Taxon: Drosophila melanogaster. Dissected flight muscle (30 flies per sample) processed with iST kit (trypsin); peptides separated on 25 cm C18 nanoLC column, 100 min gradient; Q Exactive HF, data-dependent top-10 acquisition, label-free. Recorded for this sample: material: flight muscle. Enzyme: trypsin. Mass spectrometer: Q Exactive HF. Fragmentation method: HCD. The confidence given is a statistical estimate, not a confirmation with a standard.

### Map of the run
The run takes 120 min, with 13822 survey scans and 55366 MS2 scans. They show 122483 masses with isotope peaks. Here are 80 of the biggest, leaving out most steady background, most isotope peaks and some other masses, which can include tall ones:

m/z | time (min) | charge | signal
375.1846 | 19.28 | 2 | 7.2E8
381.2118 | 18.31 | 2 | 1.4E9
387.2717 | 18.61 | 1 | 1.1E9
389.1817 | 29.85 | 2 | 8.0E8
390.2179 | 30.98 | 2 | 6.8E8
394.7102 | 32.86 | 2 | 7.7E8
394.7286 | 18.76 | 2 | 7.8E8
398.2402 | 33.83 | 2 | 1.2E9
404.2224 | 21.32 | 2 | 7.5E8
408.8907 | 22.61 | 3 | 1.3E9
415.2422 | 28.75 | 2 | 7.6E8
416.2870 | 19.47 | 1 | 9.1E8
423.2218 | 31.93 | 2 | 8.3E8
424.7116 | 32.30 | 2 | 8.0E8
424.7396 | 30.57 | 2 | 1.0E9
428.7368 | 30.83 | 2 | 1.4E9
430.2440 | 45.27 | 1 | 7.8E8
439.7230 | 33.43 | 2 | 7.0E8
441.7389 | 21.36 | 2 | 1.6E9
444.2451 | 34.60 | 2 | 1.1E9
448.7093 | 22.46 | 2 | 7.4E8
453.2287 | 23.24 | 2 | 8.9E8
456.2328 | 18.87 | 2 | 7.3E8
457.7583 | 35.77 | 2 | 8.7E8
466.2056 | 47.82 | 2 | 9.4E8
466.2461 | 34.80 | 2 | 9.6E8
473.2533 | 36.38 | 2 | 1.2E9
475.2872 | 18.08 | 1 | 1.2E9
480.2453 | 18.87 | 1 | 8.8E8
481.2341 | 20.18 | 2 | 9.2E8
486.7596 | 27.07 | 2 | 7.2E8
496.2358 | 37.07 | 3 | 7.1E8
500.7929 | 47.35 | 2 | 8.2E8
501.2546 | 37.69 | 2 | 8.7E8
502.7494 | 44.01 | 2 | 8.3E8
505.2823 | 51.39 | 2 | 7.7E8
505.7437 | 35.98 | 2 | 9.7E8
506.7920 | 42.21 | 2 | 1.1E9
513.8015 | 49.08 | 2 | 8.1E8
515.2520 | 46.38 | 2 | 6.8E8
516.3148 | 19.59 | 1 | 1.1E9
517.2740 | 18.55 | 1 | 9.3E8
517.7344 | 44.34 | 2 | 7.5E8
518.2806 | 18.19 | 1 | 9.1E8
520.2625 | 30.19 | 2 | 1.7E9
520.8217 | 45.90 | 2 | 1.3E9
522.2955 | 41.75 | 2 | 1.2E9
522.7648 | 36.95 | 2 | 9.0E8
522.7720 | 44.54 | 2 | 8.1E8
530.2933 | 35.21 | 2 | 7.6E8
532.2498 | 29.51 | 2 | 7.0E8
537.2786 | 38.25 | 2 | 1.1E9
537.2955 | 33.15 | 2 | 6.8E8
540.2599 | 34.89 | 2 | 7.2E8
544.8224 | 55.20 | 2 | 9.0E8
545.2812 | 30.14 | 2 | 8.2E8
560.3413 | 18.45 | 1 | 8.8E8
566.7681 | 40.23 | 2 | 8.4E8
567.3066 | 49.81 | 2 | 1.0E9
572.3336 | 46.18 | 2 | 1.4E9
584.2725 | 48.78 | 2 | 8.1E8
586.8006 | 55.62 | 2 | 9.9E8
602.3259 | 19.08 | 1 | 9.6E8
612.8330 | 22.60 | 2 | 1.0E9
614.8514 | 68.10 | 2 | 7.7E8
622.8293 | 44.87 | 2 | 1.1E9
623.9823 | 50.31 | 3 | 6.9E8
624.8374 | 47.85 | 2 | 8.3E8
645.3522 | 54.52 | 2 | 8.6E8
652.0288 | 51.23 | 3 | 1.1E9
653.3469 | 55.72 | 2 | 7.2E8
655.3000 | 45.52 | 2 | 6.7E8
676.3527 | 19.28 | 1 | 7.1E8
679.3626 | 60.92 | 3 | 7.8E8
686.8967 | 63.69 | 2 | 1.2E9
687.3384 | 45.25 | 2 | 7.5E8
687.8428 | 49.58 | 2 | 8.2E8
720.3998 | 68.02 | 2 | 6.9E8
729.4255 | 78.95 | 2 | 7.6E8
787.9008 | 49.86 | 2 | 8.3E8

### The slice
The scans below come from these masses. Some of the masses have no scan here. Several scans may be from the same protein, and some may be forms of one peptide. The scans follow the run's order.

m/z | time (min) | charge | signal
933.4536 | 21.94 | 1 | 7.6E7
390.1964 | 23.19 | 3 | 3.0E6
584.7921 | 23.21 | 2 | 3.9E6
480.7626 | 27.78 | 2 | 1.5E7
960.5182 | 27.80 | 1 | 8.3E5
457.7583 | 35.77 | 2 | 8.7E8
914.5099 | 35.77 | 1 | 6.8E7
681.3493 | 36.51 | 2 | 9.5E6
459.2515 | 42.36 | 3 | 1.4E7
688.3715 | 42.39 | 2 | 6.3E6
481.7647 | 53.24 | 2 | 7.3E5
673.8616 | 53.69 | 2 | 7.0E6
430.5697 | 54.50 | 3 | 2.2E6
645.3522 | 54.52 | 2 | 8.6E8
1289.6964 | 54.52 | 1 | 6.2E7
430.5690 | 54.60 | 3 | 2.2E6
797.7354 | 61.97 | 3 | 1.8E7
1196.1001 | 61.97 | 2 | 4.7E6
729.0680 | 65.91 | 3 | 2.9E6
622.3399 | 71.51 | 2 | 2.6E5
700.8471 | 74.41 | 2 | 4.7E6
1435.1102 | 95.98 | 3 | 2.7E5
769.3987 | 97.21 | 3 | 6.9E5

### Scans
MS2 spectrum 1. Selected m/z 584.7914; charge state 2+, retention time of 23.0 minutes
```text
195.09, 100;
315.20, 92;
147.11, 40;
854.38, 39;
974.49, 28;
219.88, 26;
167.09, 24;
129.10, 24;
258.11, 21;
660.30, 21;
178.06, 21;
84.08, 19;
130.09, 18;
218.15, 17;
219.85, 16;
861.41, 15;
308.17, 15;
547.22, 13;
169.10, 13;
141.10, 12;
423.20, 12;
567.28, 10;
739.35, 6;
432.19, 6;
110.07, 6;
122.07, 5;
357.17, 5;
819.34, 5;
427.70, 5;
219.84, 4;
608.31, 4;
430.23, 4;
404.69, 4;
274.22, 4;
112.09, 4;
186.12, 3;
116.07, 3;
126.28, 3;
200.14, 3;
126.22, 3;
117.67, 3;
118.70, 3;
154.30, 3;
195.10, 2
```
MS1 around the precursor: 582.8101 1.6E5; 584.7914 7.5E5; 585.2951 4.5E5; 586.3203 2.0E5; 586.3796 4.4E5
Candidate sequences:
1. GHLDK[+57.0215]MDPAK - 75%
Protein: ATP synthase subunit alpha, mitochondrial (blw, P35381), if the peptide is right
Explained peaks:
  84.08 Imm-K-NH3
  110.07 Imm-H
  129.10 y1-H2O+
  130.09 y1-NH3+
  141.10 int PA-CO
  147.11 y1+
  167.09 a2+
  169.10 int PA
  195.09 b2+
  200.14 y2-H2O+
  218.15 y2+
  308.17 b3+
  315.20 y3+
  423.20 b4+
  427.70 b7++
  430.23 y4+
  432.19 int DK[+57.0215]M
  547.22 int DK[+57.0215]MD
  608.31 b5+
  739.35 b6+
  854.38 b7+
  861.41 y7+
  974.49 y8+

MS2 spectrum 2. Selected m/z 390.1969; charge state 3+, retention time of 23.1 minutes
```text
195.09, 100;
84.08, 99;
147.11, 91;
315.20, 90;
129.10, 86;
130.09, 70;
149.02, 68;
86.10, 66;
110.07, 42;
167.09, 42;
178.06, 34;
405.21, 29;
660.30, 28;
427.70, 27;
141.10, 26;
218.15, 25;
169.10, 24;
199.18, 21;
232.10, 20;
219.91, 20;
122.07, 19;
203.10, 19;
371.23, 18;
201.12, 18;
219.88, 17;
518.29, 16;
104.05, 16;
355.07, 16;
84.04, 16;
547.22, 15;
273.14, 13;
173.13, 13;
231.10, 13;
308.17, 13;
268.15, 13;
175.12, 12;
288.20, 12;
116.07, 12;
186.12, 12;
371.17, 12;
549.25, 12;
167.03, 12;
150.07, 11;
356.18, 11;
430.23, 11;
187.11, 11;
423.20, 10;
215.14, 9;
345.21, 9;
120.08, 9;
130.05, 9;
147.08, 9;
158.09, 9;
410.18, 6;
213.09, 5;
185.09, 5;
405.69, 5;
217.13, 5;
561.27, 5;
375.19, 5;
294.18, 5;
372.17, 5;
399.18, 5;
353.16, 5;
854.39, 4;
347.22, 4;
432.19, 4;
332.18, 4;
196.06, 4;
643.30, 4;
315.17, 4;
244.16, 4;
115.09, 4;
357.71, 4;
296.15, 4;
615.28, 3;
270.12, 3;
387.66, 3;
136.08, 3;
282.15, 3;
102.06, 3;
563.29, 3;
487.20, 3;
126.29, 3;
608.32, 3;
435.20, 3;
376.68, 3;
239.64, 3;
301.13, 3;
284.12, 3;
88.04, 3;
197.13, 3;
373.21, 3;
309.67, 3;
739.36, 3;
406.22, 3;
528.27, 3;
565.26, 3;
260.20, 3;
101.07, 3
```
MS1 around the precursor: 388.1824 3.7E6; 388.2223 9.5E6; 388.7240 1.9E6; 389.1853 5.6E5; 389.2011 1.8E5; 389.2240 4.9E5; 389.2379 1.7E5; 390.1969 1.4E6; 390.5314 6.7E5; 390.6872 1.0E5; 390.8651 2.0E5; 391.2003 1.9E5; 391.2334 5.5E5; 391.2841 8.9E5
Candidate sequences:
1. GHLDK[+57.0215]MDPAK - 75%
Protein: ATP synthase subunit alpha, mitochondrial (blw, P35381), if the peptide is right
Explained peaks:
  84.08 Imm-K-NH3
  86.10 Imm-L/I
  88.04 Imm-D
  104.05 Imm-M
  110.07 Imm-H
  129.10 y1-H2O+
  130.09 y1-NH3+
  147.11 y1+
  167.09 a2+
  195.09 b2+
  201.12 y2-NH3+
  218.15 y2+
  284.12 int DPA
  296.15 b5-NH3++
  308.17 b3+
  315.20 y3+
  423.20 b4+
  427.70 b7++
  430.23 y4+
  432.19 int DK[+57.0215]M
  547.22 int DK[+57.0215]MD
  561.27 y5+
  608.32 b5+
  739.36 b6+
  854.39 b7+

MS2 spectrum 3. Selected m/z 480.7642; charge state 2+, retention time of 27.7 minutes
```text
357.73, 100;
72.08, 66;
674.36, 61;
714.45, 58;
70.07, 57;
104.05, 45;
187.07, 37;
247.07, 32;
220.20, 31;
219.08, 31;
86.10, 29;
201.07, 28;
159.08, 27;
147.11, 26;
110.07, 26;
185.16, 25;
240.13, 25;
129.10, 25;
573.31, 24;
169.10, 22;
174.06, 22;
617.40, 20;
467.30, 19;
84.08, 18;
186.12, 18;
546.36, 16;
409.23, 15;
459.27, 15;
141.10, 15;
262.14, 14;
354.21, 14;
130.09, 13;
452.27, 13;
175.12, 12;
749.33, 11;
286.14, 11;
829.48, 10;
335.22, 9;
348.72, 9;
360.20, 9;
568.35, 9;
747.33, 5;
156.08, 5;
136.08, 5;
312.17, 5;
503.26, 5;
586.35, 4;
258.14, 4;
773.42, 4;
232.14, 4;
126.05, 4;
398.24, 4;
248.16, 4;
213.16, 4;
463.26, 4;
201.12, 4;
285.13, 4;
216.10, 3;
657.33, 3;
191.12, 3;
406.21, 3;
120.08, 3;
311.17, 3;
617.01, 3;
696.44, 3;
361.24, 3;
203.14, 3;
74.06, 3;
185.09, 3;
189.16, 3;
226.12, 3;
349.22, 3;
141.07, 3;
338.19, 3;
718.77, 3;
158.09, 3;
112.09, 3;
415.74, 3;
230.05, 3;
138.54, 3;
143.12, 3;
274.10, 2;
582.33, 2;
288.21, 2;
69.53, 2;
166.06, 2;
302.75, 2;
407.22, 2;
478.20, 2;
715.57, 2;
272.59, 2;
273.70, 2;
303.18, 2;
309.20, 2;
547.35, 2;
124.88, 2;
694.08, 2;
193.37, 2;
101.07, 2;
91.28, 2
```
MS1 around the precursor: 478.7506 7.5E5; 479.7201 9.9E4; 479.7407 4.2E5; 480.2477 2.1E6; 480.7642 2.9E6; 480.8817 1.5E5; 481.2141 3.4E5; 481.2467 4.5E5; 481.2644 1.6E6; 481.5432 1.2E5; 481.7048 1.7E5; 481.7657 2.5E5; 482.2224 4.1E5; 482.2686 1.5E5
Candidate sequences:
1. MDPAK[+57.0215]ITK - 90%
Protein: ATP synthase subunit alpha, mitochondrial (blw, P35381)
Explained peaks:
  70.07 Imm-P
  74.06 Imm-T
  84.08 Imm-K-NH3
  86.10 Imm-L/I
  104.05 Imm-M
  129.10 y1-H2O+
  130.09 y1-NH3+
  147.11 y1+
  219.08 a2+
  247.07 b2+
  248.16 y2+
  309.20 y5++
  348.72 y6-H2O++
  349.22 y6-NH3++
  354.21 int PAK[+57.0215]
  357.73 y6++
  361.24 y3+
  467.30 int PAK[+57.0215]I
  546.36 y4+
  617.40 y5+
  696.44 y6-H2O+
  714.45 y6+
  829.48 y7+

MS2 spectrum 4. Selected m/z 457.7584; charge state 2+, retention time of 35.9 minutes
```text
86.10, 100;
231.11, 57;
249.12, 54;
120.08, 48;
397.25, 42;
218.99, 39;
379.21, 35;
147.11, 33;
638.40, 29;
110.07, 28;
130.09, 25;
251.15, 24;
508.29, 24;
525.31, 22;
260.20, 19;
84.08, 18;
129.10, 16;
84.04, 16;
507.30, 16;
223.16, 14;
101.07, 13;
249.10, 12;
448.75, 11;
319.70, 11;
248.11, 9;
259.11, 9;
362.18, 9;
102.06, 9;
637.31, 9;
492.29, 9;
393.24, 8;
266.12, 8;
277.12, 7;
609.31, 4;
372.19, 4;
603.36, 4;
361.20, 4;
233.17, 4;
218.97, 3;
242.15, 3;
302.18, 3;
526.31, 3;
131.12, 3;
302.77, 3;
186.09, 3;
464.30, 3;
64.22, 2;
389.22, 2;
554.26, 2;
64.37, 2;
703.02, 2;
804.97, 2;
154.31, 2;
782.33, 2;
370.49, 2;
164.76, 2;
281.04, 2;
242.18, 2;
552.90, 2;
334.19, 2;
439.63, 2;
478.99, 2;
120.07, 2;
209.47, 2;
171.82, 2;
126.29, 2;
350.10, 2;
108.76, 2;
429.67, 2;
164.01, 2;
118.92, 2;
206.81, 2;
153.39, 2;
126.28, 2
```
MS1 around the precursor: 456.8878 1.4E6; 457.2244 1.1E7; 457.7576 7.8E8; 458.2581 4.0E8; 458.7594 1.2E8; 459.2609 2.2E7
Candidate sequences:
1. EFLQHIK - 99%
Protein: ATP synthase subunit alpha, mitochondrial (blw, P35381)
Explained peaks:
  84.04 Imm-E-H2O
  84.08 Imm-K-NH3
  86.10 Imm-L/I
  101.07 Imm-Q
  102.06 a1+
  110.07 Imm-H
  120.08 Imm-F
  129.10 y1-H2O+
  130.09 y1-NH3+
  147.11 y1+
  223.16 int HI-CO
  242.15 int LQ
  242.18 y2-H2O+
  249.12 a2+
  251.15 int HI
  259.11 b2-H2O+
  260.20 y2+
  266.12 int QH
  277.12 b2+
  319.70 y5++
  372.19 b3-H2O+
  379.21 int LQH
  389.22 int FLQ
  393.24 y6++
  397.25 y3+
  448.75 precursor-H2O++
  492.29 int LQHI
  507.30 y4-H2O+
  508.29 y4-NH3+
  525.31 y4+
  637.31 b5-H2O+
  638.40 y5+

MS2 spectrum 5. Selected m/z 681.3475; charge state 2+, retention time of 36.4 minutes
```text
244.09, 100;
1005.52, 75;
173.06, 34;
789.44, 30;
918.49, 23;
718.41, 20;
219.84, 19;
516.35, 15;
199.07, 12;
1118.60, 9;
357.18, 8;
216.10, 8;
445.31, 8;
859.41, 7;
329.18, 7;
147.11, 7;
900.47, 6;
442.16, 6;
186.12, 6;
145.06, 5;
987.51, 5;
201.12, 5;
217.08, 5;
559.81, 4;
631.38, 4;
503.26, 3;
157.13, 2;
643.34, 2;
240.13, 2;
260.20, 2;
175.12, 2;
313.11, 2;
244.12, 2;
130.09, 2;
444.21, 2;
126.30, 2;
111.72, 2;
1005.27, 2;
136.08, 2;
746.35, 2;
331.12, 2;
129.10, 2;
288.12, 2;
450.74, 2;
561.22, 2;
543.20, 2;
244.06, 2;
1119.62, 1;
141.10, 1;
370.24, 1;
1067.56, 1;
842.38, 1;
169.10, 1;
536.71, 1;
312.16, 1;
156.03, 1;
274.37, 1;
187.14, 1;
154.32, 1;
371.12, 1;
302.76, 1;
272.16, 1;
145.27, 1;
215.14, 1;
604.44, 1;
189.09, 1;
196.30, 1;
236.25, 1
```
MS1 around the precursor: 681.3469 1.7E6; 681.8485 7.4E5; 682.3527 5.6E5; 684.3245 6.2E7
Candidate sequences:
1. DGAISEASDAK[+57.0215]LK - 90%
Protein: ATP synthase subunit alpha, mitochondrial (blw, P35381)
Explained peaks:
  129.10 y1-H2O+
  130.09 y1-NH3+
  145.06 a2+
  147.11 y1+
  173.06 b2+
  189.09 int SE-CO
  199.07 int SE-H2O
  201.12 int IS
  216.10 a3+
  217.08 int SE
  244.09 b3+
  260.20 y2+
  272.16 int AIS
  288.12 int SEA
  329.18 a4+
  357.18 b4+
  370.24 int AK[+57.0215]L
  444.21 b5+
  445.31 y3+
  450.74 y8-H2O++
  503.26 y9++
  516.35 y4+
  559.81 y10++
  631.38 y5+
  718.41 y6+
  789.44 y7+
  900.47 y8-H2O+
  918.49 y8+
  987.51 y9-H2O+
  1005.52 y9+
  1118.60 y10+

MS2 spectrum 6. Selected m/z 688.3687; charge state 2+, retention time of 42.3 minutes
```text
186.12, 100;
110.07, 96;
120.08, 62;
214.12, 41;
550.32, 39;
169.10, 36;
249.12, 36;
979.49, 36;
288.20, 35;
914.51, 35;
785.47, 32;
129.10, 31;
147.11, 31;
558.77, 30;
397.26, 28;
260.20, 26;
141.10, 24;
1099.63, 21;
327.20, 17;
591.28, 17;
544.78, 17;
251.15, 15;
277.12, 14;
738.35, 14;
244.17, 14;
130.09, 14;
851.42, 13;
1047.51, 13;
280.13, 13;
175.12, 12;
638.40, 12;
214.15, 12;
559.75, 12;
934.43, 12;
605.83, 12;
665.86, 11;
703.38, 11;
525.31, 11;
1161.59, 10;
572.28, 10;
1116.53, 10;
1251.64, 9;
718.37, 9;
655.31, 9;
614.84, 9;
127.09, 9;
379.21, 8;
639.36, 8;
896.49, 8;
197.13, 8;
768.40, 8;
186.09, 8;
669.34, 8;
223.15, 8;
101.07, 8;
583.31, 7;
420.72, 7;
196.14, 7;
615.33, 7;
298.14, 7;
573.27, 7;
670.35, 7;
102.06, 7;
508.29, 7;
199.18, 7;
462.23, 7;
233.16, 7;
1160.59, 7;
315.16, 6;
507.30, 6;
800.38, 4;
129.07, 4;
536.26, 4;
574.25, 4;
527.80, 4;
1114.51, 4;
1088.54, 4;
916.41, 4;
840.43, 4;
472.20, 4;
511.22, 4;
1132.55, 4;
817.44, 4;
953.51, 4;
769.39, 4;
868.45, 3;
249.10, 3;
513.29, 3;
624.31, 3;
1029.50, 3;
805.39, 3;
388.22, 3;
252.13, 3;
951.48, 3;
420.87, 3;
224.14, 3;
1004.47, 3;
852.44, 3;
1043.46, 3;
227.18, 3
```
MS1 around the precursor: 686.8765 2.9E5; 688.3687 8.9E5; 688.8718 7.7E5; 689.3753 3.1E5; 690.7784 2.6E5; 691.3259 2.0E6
Compared with scan 4, the neutral mass is about 461.22 Da heavier. Recurring here: scan 4's y1+, y2+, y3+, y4+ and y5+. Shifted by that mass, divided by the ion's charge: scan 4's b2+ to 738.35 (b5+ here), y5++ to 550.32 (y8++ here).
Candidate sequences:
1. FEK[+57.0215]EFLQHIK - 90%
Protein: ATP synthase subunit alpha, mitochondrial (blw, P35381)
Explained peaks:
  101.07 Imm-Q
  102.06 Imm-E
  110.07 Imm-H
  120.08 Imm-F
  129.10 y1-H2O+
  130.09 y1-NH3+
  147.11 y1+
  223.15 int HI-CO
  249.12 a2+
  251.15 int HI
  260.20 y2+
  277.12 b2+
  315.16 int EK[+57.0215]
  379.21 int LQH
  397.26 y3+
  462.23 b3+
  507.30 y4-H2O+
  508.29 y4-NH3+
  525.31 y4+
  550.32 y8++
  558.77 b8++
  574.25 b4-NH3+
  591.28 b4+
  605.83 y9-H2O++
  614.84 y9++
  615.33 b9++
  638.40 y5+
  738.35 b5+
  785.47 y6+
  851.42 b6+
  896.49 y7-H2O+
  914.51 y7+
  979.49 b7+
  1099.63 y8+
  1116.53 b8+

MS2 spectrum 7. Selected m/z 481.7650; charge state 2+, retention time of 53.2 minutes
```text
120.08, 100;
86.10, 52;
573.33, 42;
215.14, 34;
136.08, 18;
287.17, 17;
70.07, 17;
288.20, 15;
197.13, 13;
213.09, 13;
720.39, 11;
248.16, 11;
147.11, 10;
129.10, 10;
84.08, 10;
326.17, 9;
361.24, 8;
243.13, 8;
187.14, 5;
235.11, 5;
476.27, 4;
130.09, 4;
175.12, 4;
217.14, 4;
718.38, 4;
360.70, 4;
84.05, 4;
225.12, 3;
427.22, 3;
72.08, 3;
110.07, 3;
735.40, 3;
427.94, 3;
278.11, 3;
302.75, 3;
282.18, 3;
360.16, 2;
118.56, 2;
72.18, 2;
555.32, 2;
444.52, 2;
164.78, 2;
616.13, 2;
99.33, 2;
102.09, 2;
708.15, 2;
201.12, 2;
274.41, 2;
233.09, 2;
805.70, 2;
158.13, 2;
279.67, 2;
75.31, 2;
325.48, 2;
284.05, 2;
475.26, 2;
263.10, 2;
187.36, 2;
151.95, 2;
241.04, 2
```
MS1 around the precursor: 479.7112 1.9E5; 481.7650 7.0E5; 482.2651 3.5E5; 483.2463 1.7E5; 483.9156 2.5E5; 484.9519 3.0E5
Candidate sequences:
1. ELFPDITK - 99%
Protein: Uncharacterized protein, isoform F (CG12634, M9NF03)
Explained peaks:
  70.07 Imm-P
  84.05 Imm-E-H2O
  84.08 Imm-K-NH3
  86.10 Imm-L/I
  120.08 Imm-F
  129.10 y1-H2O+
  130.09 y1-NH3+
  147.11 y1+
  213.09 int PD
  215.14 a2+
  225.12 b2-H2O+
  243.13 b2+
  248.16 y2+
  287.17 y5++
  326.17 int PDI
  360.16 int FPD
  360.70 y6++
  361.24 y3+
  427.22 int PDIT
  476.27 y4+
  555.32 y5-H2O+
  573.33 y5+
  720.39 y6+

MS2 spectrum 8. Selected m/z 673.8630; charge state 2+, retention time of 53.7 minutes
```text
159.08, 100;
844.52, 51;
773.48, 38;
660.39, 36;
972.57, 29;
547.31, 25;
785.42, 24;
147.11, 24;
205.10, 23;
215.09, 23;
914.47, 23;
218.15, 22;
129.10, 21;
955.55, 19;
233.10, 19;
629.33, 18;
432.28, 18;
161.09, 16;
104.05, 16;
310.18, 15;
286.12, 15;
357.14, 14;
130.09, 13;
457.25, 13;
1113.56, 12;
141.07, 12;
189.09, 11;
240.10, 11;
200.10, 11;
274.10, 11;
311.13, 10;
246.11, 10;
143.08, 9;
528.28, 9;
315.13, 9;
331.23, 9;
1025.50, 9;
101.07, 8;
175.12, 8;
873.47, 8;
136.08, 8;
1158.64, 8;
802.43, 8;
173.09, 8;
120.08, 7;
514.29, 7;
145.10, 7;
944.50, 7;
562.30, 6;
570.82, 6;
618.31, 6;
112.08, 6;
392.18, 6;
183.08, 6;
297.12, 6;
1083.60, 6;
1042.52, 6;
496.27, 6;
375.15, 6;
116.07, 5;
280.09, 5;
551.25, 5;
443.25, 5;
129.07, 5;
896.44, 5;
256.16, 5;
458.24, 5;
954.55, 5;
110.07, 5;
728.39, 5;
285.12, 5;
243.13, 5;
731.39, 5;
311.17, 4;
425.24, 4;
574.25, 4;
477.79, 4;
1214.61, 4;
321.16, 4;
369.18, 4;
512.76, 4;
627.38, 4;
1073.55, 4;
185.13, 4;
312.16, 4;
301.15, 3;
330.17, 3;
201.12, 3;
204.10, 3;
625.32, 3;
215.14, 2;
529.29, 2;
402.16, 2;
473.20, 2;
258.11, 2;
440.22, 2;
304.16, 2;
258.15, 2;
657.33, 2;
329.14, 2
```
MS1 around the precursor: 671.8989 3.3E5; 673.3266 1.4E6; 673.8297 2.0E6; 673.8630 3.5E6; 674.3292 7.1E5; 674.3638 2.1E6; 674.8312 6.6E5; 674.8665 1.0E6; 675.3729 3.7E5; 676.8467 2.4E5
Candidate sequences:
1. [+57.0215]-TSEQALLDTIAK - 80%
2. TSE[+57.0215]QALLDTIAK - 10%
The fragments leave the site open.
Protein: ATP synthase subunit alpha, mitochondrial (blw, P35381)
Explained peaks (top candidate):
  101.07 Imm-Q
  129.10 y1-H2O+
  130.09 y1-NH3+
  147.11 y1+
  159.08 b1+
  185.13 int AL
  200.10 int QA
  201.12 y2-NH3+
  215.14 int TI
  218.15 y2+
  240.10 int EQ-H2O
  246.11 b2+
  258.11 int EQ
  311.13 int EQA-H2O
  312.16 int LDT-H2O
  329.14 int EQA
  330.17 int LDT
  331.23 y3+
  357.14 b3-H2O+
  375.15 b3+
  432.28 y4+
  443.25 int LLDT
  477.79 y9-H2O++
  547.31 y5+
  574.25 b5+
  660.39 y6+
  773.48 y7+
  844.52 y8+
  954.55 y9-H2O+
  955.55 y9-NH3+
  972.57 y9+
  1083.60 y10-H2O+

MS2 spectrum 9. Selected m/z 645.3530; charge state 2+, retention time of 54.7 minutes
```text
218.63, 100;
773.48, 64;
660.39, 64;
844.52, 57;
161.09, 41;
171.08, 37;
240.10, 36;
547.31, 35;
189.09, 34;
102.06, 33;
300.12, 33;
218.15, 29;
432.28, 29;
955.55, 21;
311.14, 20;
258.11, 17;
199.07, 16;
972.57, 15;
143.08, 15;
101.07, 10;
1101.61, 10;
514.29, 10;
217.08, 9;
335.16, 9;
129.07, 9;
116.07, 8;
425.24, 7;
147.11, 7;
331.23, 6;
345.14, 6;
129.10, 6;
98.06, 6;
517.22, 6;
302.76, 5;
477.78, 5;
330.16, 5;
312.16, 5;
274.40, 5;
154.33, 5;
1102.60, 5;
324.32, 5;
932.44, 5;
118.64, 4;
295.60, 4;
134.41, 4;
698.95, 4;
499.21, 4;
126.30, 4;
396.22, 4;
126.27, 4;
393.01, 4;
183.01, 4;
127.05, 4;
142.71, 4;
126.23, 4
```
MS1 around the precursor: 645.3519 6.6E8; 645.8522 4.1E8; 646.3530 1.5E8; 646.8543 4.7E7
Candidate sequences:
1. TSEQALLDTIAK - 99%
Protein: ATP synthase subunit alpha, mitochondrial (blw, P35381)
Explained peaks:
  101.07 Imm-Q
  102.06 Imm-E
  129.10 y1-H2O+
  147.11 y1+
  161.09 a2+
  171.08 b2-H2O+
  189.09 b2+
  199.07 int SE-H2O
  217.08 int SE
  218.15 y2+
  240.10 int EQ-H2O
  258.11 int EQ
  300.12 b3-H2O+
  331.23 y3+
  345.14 int SEQ
  432.28 y4+
  477.78 y9-H2O++
  499.21 b5-H2O+
  517.22 b5+
  547.31 y5+
  660.39 y6+
  773.48 y7+
  844.52 y8+
  955.55 y9-NH3+
  972.57 y9+
  1101.61 y10+

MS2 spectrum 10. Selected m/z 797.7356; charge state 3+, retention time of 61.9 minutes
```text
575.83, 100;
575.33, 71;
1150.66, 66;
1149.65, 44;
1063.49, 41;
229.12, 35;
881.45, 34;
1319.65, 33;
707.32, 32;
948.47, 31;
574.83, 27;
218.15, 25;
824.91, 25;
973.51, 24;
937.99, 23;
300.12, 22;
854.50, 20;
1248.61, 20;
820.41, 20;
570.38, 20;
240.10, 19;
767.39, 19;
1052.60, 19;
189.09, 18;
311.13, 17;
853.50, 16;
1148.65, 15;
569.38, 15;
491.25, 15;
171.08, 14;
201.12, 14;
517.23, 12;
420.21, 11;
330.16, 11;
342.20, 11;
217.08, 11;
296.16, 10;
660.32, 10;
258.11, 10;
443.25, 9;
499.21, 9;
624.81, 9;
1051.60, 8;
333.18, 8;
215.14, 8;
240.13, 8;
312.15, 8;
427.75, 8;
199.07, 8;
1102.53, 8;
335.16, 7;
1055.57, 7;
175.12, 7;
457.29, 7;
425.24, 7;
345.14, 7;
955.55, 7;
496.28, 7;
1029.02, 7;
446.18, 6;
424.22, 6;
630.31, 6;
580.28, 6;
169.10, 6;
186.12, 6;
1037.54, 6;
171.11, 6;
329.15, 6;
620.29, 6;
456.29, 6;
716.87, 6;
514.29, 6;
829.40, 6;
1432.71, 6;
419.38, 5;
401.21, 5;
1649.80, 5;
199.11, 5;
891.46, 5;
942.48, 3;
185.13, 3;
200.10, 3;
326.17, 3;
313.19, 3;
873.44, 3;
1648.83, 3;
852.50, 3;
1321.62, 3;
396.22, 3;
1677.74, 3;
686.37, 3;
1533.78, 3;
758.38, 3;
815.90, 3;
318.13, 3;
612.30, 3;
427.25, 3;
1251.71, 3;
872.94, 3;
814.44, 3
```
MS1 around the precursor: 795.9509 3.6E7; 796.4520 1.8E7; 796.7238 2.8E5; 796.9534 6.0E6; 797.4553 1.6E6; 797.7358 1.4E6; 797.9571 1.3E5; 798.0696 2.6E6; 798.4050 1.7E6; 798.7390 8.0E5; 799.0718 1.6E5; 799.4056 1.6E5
Against scan 9, the neutral mass is about 1101.49 Da heavier. Recurring here: scan 9's b2+, b5+ and y2+. Moved by the same mass: scan 9's y1+ to 1248.61 (y12+ here), y4+ to 1533.78 (y15+ here).
Candidate sequences:
1. TSEQALLDTIAK[+57.0215]DGAISEASDAK - 90%
Protein: ATP synthase subunit alpha, mitochondrial (blw, P35381)
Explained peaks:
  171.08 b2-H2O+
  185.13 int AL
  189.09 b2+
  199.07 int SE-H2O
  200.10 int QA
  201.12 y2-NH3+
  215.14 int TI
  217.08 int SE
  218.15 y2+
  229.12 int LD
  240.10 int EQ-H2O
  258.11 int EQ
  300.12 b3-H2O+
  311.13 int EQA-H2O
  312.15 int LDT-H2O
  313.19 int QAL
  318.13 b3+
  329.15 int EQA
  330.16 int LDT
  333.18 y3+
  342.20 int LLD
  345.14 int SEQ
  401.21 int DTIA
  420.21 y4+
  443.25 int LLDT
  446.18 b4+
  491.25 y5+
  499.21 b5-H2O+
  517.23 b5+
  612.30 b6-H2O+
  620.29 y6+
  624.81 y12++
  630.31 b6+
  660.32 y13++
  707.32 y7+
  716.87 y14++
  767.39 y15++
  815.90 y16-H2O++
  820.41 y8+
  824.91 y16++
  872.94 y17-NH3++
  873.44 y9-H2O+
  881.45 y17++
  891.46 y9+
  937.99 y18++
  942.48 b18-NH3++
  948.47 y10+
  973.51 y19++
  1029.02 y20-NH3++
  1037.54 y20++
  1063.49 y11+
  1248.61 y12+
  1319.65 y13+
  1533.78 y15+

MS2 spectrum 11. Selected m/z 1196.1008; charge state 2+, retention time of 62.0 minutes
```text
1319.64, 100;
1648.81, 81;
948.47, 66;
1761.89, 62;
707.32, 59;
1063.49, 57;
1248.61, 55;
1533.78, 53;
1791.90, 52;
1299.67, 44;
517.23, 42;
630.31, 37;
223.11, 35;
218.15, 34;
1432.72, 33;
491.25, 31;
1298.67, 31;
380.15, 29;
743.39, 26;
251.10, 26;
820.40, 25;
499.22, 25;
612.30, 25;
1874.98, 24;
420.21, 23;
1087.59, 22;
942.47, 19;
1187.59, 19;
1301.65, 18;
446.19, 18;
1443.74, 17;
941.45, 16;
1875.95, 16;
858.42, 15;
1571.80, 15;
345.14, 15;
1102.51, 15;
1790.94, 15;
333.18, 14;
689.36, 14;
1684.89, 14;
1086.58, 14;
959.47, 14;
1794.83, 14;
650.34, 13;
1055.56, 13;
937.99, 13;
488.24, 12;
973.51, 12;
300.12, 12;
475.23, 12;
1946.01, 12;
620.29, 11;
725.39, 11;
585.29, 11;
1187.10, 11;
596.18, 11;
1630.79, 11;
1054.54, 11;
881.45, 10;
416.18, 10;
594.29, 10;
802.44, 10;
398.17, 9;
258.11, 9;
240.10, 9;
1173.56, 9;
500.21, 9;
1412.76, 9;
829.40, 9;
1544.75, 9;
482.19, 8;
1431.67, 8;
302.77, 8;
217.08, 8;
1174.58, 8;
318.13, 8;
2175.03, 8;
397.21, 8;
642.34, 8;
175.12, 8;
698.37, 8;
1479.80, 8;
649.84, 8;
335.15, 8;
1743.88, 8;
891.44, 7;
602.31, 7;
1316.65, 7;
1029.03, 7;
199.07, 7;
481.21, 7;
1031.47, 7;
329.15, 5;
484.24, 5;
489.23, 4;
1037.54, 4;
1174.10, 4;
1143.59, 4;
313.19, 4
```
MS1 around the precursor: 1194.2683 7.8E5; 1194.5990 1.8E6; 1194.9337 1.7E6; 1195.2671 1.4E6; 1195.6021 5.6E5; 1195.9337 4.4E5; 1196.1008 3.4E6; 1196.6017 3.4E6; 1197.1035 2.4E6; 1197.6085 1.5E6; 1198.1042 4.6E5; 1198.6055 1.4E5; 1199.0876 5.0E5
The same neutral mass as scan 10, at another charge and at about the same time. The peaks in common include that scan's y11+, y12+, y13+, y15+, y17++, y18++, y19++ and y20++.
Candidate sequences:
1. TSEQALLDTIAK[+57.0215]DGAISEASDAK - 90%
Protein: ATP synthase subunit alpha, mitochondrial (blw, P35381)
Explained peaks:
  199.07 int SE-H2O
  217.08 int SE
  218.15 y2+
  240.10 int EQ-H2O
  258.11 int EQ
  300.12 b3-H2O+
  313.19 int QAL
  318.13 b3+
  329.15 int EQA
  333.18 y3+
  345.14 int SEQ
  416.18 int SEQA
  420.21 y4+
  446.19 b4+
  489.23 a5+
  491.25 y5+
  499.22 b5-H2O+
  517.23 b5+
  612.30 b6-H2O+
  620.29 y6+
  630.31 b6+
  707.32 y7+
  725.39 b7-H2O+
  743.39 b7+
  820.40 y8+
  858.42 b8+
  881.45 y17++
  891.44 y9+
  937.99 y18++
  941.45 b9-H2O+
  942.47 b18-NH3++
  948.47 y10+
  959.47 b9+
  973.51 y19++
  1029.03 y20-NH3++
  1037.54 y20++
  1054.54 b10-H2O+
  1063.49 y11+
  1143.59 b11+
  1187.10 precursor-H2O++
  1187.59 precursor-NH3++
  1248.61 y12+
  1319.64 y13+
  1432.72 y14+
  1443.74 b13+
  1533.78 y15+
  1571.80 b15+
  1630.79 y16-H2O+
  1648.81 y16+
  1684.89 b16+
  1743.88 y17-H2O+
  1761.89 y17+
  1874.98 y18+
  1946.01 y19+

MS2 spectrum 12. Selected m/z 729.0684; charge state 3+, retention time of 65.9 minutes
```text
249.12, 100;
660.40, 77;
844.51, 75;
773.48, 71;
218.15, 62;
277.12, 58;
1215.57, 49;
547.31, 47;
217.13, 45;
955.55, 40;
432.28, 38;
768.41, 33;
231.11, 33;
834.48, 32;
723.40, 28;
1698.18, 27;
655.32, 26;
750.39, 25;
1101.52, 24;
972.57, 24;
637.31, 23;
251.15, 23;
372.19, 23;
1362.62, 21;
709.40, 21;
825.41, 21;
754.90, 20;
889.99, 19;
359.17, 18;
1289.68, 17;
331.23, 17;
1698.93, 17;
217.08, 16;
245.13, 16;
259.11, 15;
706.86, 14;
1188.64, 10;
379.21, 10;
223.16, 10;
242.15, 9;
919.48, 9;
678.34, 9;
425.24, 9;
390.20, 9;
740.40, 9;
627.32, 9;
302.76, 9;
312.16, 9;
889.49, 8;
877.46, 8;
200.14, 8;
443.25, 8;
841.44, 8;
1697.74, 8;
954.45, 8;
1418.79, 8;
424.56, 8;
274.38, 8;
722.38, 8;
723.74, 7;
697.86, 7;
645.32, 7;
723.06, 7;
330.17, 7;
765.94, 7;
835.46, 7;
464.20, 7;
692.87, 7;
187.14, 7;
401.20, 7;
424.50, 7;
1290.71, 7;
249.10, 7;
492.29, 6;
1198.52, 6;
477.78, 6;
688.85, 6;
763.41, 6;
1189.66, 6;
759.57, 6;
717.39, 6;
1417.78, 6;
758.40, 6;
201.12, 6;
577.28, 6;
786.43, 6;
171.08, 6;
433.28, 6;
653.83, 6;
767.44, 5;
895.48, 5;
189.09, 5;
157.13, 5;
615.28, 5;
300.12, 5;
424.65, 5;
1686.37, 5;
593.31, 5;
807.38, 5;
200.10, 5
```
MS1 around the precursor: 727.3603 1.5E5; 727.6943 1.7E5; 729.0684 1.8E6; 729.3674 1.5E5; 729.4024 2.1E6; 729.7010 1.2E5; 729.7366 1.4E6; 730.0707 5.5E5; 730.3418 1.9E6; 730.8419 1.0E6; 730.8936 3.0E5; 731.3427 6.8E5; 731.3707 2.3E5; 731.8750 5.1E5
Compared with scan 9, the neutral mass is about 895.49 Da heavier. The peaks in common include that scan's y2+, y3+, y4+, y5+, y6+, y7+, y8+ and y9+.
Candidate sequences:
1. EFLQHIKTSEQALLDTIAK - 99%
Protein: ATP synthase subunit alpha, mitochondrial (blw, P35381)
Explained peaks:
  171.08 int TS-H2O
  189.09 int TS
  200.10 int QA
  200.14 y2-H2O+
  201.12 y2-NH3+
  217.08 int SE
  218.15 y2+
  223.16 int HI-CO
  242.15 int LQ
  249.12 a2+
  251.15 int HI
  259.11 b2-H2O+
  277.12 b2+
  312.16 int LDT-H2O
  330.17 int LDT
  331.23 y3+
  372.19 b3-H2O+
  379.21 int LQH
  390.20 b3+
  401.20 int DTIA
  432.28 y4+
  443.25 int LLDT
  477.78 y9-H2O++
  492.29 int LQHI
  547.31 y5+
  637.31 b5-H2O+
  655.32 b5+
  660.40 y6+
  697.86 b12-H2O++
  706.86 b12++
  709.40 y13++
  723.06 precursor-H2O+++
  723.40 precursor-NH3+++
  750.39 b6-H2O+
  763.41 b13++
  765.94 y14++
  768.41 b6+
  773.48 y7+
  834.48 y15++
  844.51 y8+
  877.46 b15++
  889.49 y16-H2O++
  889.99 y16-NH3++
  919.48 b16-NH3++
  955.55 y9-NH3+
  972.57 y9+
  1188.64 y11+
  1289.68 y12+
  1417.78 y13+
  1418.79 y13+ M+1

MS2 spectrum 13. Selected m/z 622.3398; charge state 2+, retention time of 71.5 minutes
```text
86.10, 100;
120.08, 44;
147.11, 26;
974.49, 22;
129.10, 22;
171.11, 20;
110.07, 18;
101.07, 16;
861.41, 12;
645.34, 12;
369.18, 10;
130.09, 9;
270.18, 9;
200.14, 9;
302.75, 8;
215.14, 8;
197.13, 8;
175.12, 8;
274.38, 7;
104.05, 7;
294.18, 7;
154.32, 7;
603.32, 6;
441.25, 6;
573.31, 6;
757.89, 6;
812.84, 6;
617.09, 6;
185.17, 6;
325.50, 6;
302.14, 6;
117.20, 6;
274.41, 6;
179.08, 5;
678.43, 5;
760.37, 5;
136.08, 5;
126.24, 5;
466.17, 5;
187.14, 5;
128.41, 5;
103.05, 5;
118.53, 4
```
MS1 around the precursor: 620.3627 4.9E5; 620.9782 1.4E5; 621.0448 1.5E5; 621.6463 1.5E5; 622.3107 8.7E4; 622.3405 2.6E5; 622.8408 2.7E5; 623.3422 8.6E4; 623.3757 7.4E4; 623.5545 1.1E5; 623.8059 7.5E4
Candidate sequences:
1. LGVLTDGFFFK - 99%
Protein: Exosome complex component RRP40 (Rrp40, Q8IPX7)
Explained peaks:
  86.10 Imm-L/I
  120.08 Imm-F
  129.10 y1-H2O+
  130.09 y1-NH3+
  147.11 y1+
  171.11 b2+
  187.14 int LT-CO
  197.13 int LT-H2O
  215.14 int LT
  270.18 b3+
  294.18 y2+
  441.25 y3+
  645.34 y5+
  760.37 y6+
  861.41 y7+
  974.49 y8+

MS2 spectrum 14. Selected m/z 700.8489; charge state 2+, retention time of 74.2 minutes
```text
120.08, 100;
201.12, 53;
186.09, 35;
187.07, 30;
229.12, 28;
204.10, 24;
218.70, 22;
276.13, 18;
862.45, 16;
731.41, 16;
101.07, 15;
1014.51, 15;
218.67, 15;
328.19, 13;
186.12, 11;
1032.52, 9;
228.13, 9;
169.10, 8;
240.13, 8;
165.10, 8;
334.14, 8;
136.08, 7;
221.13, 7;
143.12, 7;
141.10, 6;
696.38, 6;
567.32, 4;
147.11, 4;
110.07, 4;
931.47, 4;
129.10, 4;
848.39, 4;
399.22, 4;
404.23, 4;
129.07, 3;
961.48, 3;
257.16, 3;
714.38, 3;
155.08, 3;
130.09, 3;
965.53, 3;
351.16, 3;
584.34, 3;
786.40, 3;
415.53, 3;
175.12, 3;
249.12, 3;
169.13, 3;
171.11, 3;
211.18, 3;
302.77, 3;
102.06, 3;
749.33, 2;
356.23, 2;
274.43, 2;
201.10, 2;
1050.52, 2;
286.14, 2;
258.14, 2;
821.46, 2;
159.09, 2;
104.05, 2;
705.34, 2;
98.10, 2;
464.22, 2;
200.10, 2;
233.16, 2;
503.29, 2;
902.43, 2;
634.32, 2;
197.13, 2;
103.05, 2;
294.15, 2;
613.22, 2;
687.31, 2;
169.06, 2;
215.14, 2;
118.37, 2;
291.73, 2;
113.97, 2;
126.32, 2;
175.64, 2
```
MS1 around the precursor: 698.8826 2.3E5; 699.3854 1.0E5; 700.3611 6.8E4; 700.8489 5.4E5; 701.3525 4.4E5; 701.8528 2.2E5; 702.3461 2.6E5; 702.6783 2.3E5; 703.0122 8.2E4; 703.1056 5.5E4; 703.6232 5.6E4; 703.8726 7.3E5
Candidate sequences:
1. DIVAK[+57.0215]FMSTFQG - 90%
Protein: ATP synthase subunit alpha, mitochondrial (blw, P35381)
Explained peaks:
  101.07 Imm-Q
  104.05 Imm-M
  120.08 Imm-F
  143.12 int VA-CO
  171.11 int VA
  186.09 y2-H2O+
  187.07 y2-NH3+
  201.12 a2+
  204.10 y2+
  221.13 int TF-CO
  229.12 b2+
  249.12 int TF
  257.16 int AK[+57.0215]
  276.13 int FQ
  328.19 b3+
  334.14 y3-NH3+
  351.16 y3+
  356.23 int VAK[+57.0215]
  399.22 b4+
  404.23 int AK[+57.0215]F
  503.29 int VAK[+57.0215]F
  567.32 b5-NH3+
  584.34 b5+
  634.32 y11-H2O++
  714.38 b6-NH3+
  731.41 b6+
  862.45 b7+
  931.47 b8-H2O+
  1032.52 b9-H2O+
  1050.52 b9+

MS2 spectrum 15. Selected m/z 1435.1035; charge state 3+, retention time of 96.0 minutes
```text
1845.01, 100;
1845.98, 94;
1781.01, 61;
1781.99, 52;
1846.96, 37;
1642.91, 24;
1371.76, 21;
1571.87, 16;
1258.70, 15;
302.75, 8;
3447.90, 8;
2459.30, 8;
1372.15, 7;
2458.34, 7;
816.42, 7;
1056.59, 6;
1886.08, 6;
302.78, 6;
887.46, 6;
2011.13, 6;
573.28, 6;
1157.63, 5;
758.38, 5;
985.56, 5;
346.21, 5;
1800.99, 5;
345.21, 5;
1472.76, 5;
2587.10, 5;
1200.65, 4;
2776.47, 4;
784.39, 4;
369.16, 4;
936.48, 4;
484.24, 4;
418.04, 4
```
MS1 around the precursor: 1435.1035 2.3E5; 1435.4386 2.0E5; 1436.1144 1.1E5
Candidate sequences: unknown

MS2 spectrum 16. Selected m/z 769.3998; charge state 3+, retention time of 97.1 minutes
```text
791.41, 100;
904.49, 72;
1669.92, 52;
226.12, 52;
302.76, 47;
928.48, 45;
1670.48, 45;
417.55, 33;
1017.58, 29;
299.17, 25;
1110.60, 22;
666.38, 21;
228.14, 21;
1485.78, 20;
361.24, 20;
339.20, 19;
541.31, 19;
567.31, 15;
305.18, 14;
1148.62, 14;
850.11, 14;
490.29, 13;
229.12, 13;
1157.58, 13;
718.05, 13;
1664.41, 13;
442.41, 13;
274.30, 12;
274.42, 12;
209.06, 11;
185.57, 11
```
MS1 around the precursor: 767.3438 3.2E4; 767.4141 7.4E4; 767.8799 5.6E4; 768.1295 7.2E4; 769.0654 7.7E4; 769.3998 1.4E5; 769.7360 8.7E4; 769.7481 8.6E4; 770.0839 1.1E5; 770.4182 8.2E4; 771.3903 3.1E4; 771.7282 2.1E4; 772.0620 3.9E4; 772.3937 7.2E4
Candidate sequences: none found

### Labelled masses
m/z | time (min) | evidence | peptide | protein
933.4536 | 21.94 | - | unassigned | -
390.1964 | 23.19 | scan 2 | GHLDK[+57.0215]MDPAK (uncertain) | blw, if the peptide is right
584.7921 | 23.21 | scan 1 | GHLDK[+57.0215]MDPAK (uncertain) | blw, if the peptide is right
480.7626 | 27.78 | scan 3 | MDPAK[+57.0215]ITK | blw
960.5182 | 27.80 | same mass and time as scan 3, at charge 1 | MDPAK[+57.0215]ITK | blw
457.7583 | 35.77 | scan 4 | EFLQHIK | blw
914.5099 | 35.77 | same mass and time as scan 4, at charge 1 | EFLQHIK | blw
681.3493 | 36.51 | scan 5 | DGAISEASDAK[+57.0215]LK | blw
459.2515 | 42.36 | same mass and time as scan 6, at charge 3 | FEK[+57.0215]EFLQHIK | blw
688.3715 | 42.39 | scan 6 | FEK[+57.0215]EFLQHIK | blw
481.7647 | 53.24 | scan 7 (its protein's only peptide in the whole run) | ELFPDITK | Uncharacterized protein, isoform F (M9NF03) (rests on one peptide)
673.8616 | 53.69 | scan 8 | [+57.0215]-TSEQALLDTIAK (site uncertain) | blw
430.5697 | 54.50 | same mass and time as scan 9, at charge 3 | TSEQALLDTIAK | blw
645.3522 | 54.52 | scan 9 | TSEQALLDTIAK | blw
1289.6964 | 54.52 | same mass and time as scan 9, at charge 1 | TSEQALLDTIAK | blw
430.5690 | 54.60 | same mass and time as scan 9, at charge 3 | TSEQALLDTIAK | blw
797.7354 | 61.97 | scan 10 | TSEQALLDTIAK[+57.0215]DGAISEASDAK | blw
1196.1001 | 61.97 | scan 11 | TSEQALLDTIAK[+57.0215]DGAISEASDAK | blw
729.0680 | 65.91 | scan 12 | EFLQHIKTSEQALLDTIAK | blw
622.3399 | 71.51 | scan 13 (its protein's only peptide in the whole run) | LGVLTDGFFFK | Rrp40 (rests on one peptide)
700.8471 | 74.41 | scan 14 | DIVAK[+57.0215]FMSTFQG | blw
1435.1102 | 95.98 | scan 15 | unassigned | -
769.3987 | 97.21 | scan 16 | unassigned | -

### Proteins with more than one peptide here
- Scans 3, 4, 5, 6, 8, 9, 10, 11, 12 and 14: 8 peptides of ATP synthase subunit alpha, mitochondrial (blw, P35381). These scans cover residues 498-552 of its 552 residues. Scans 1 and 2 may belong here too.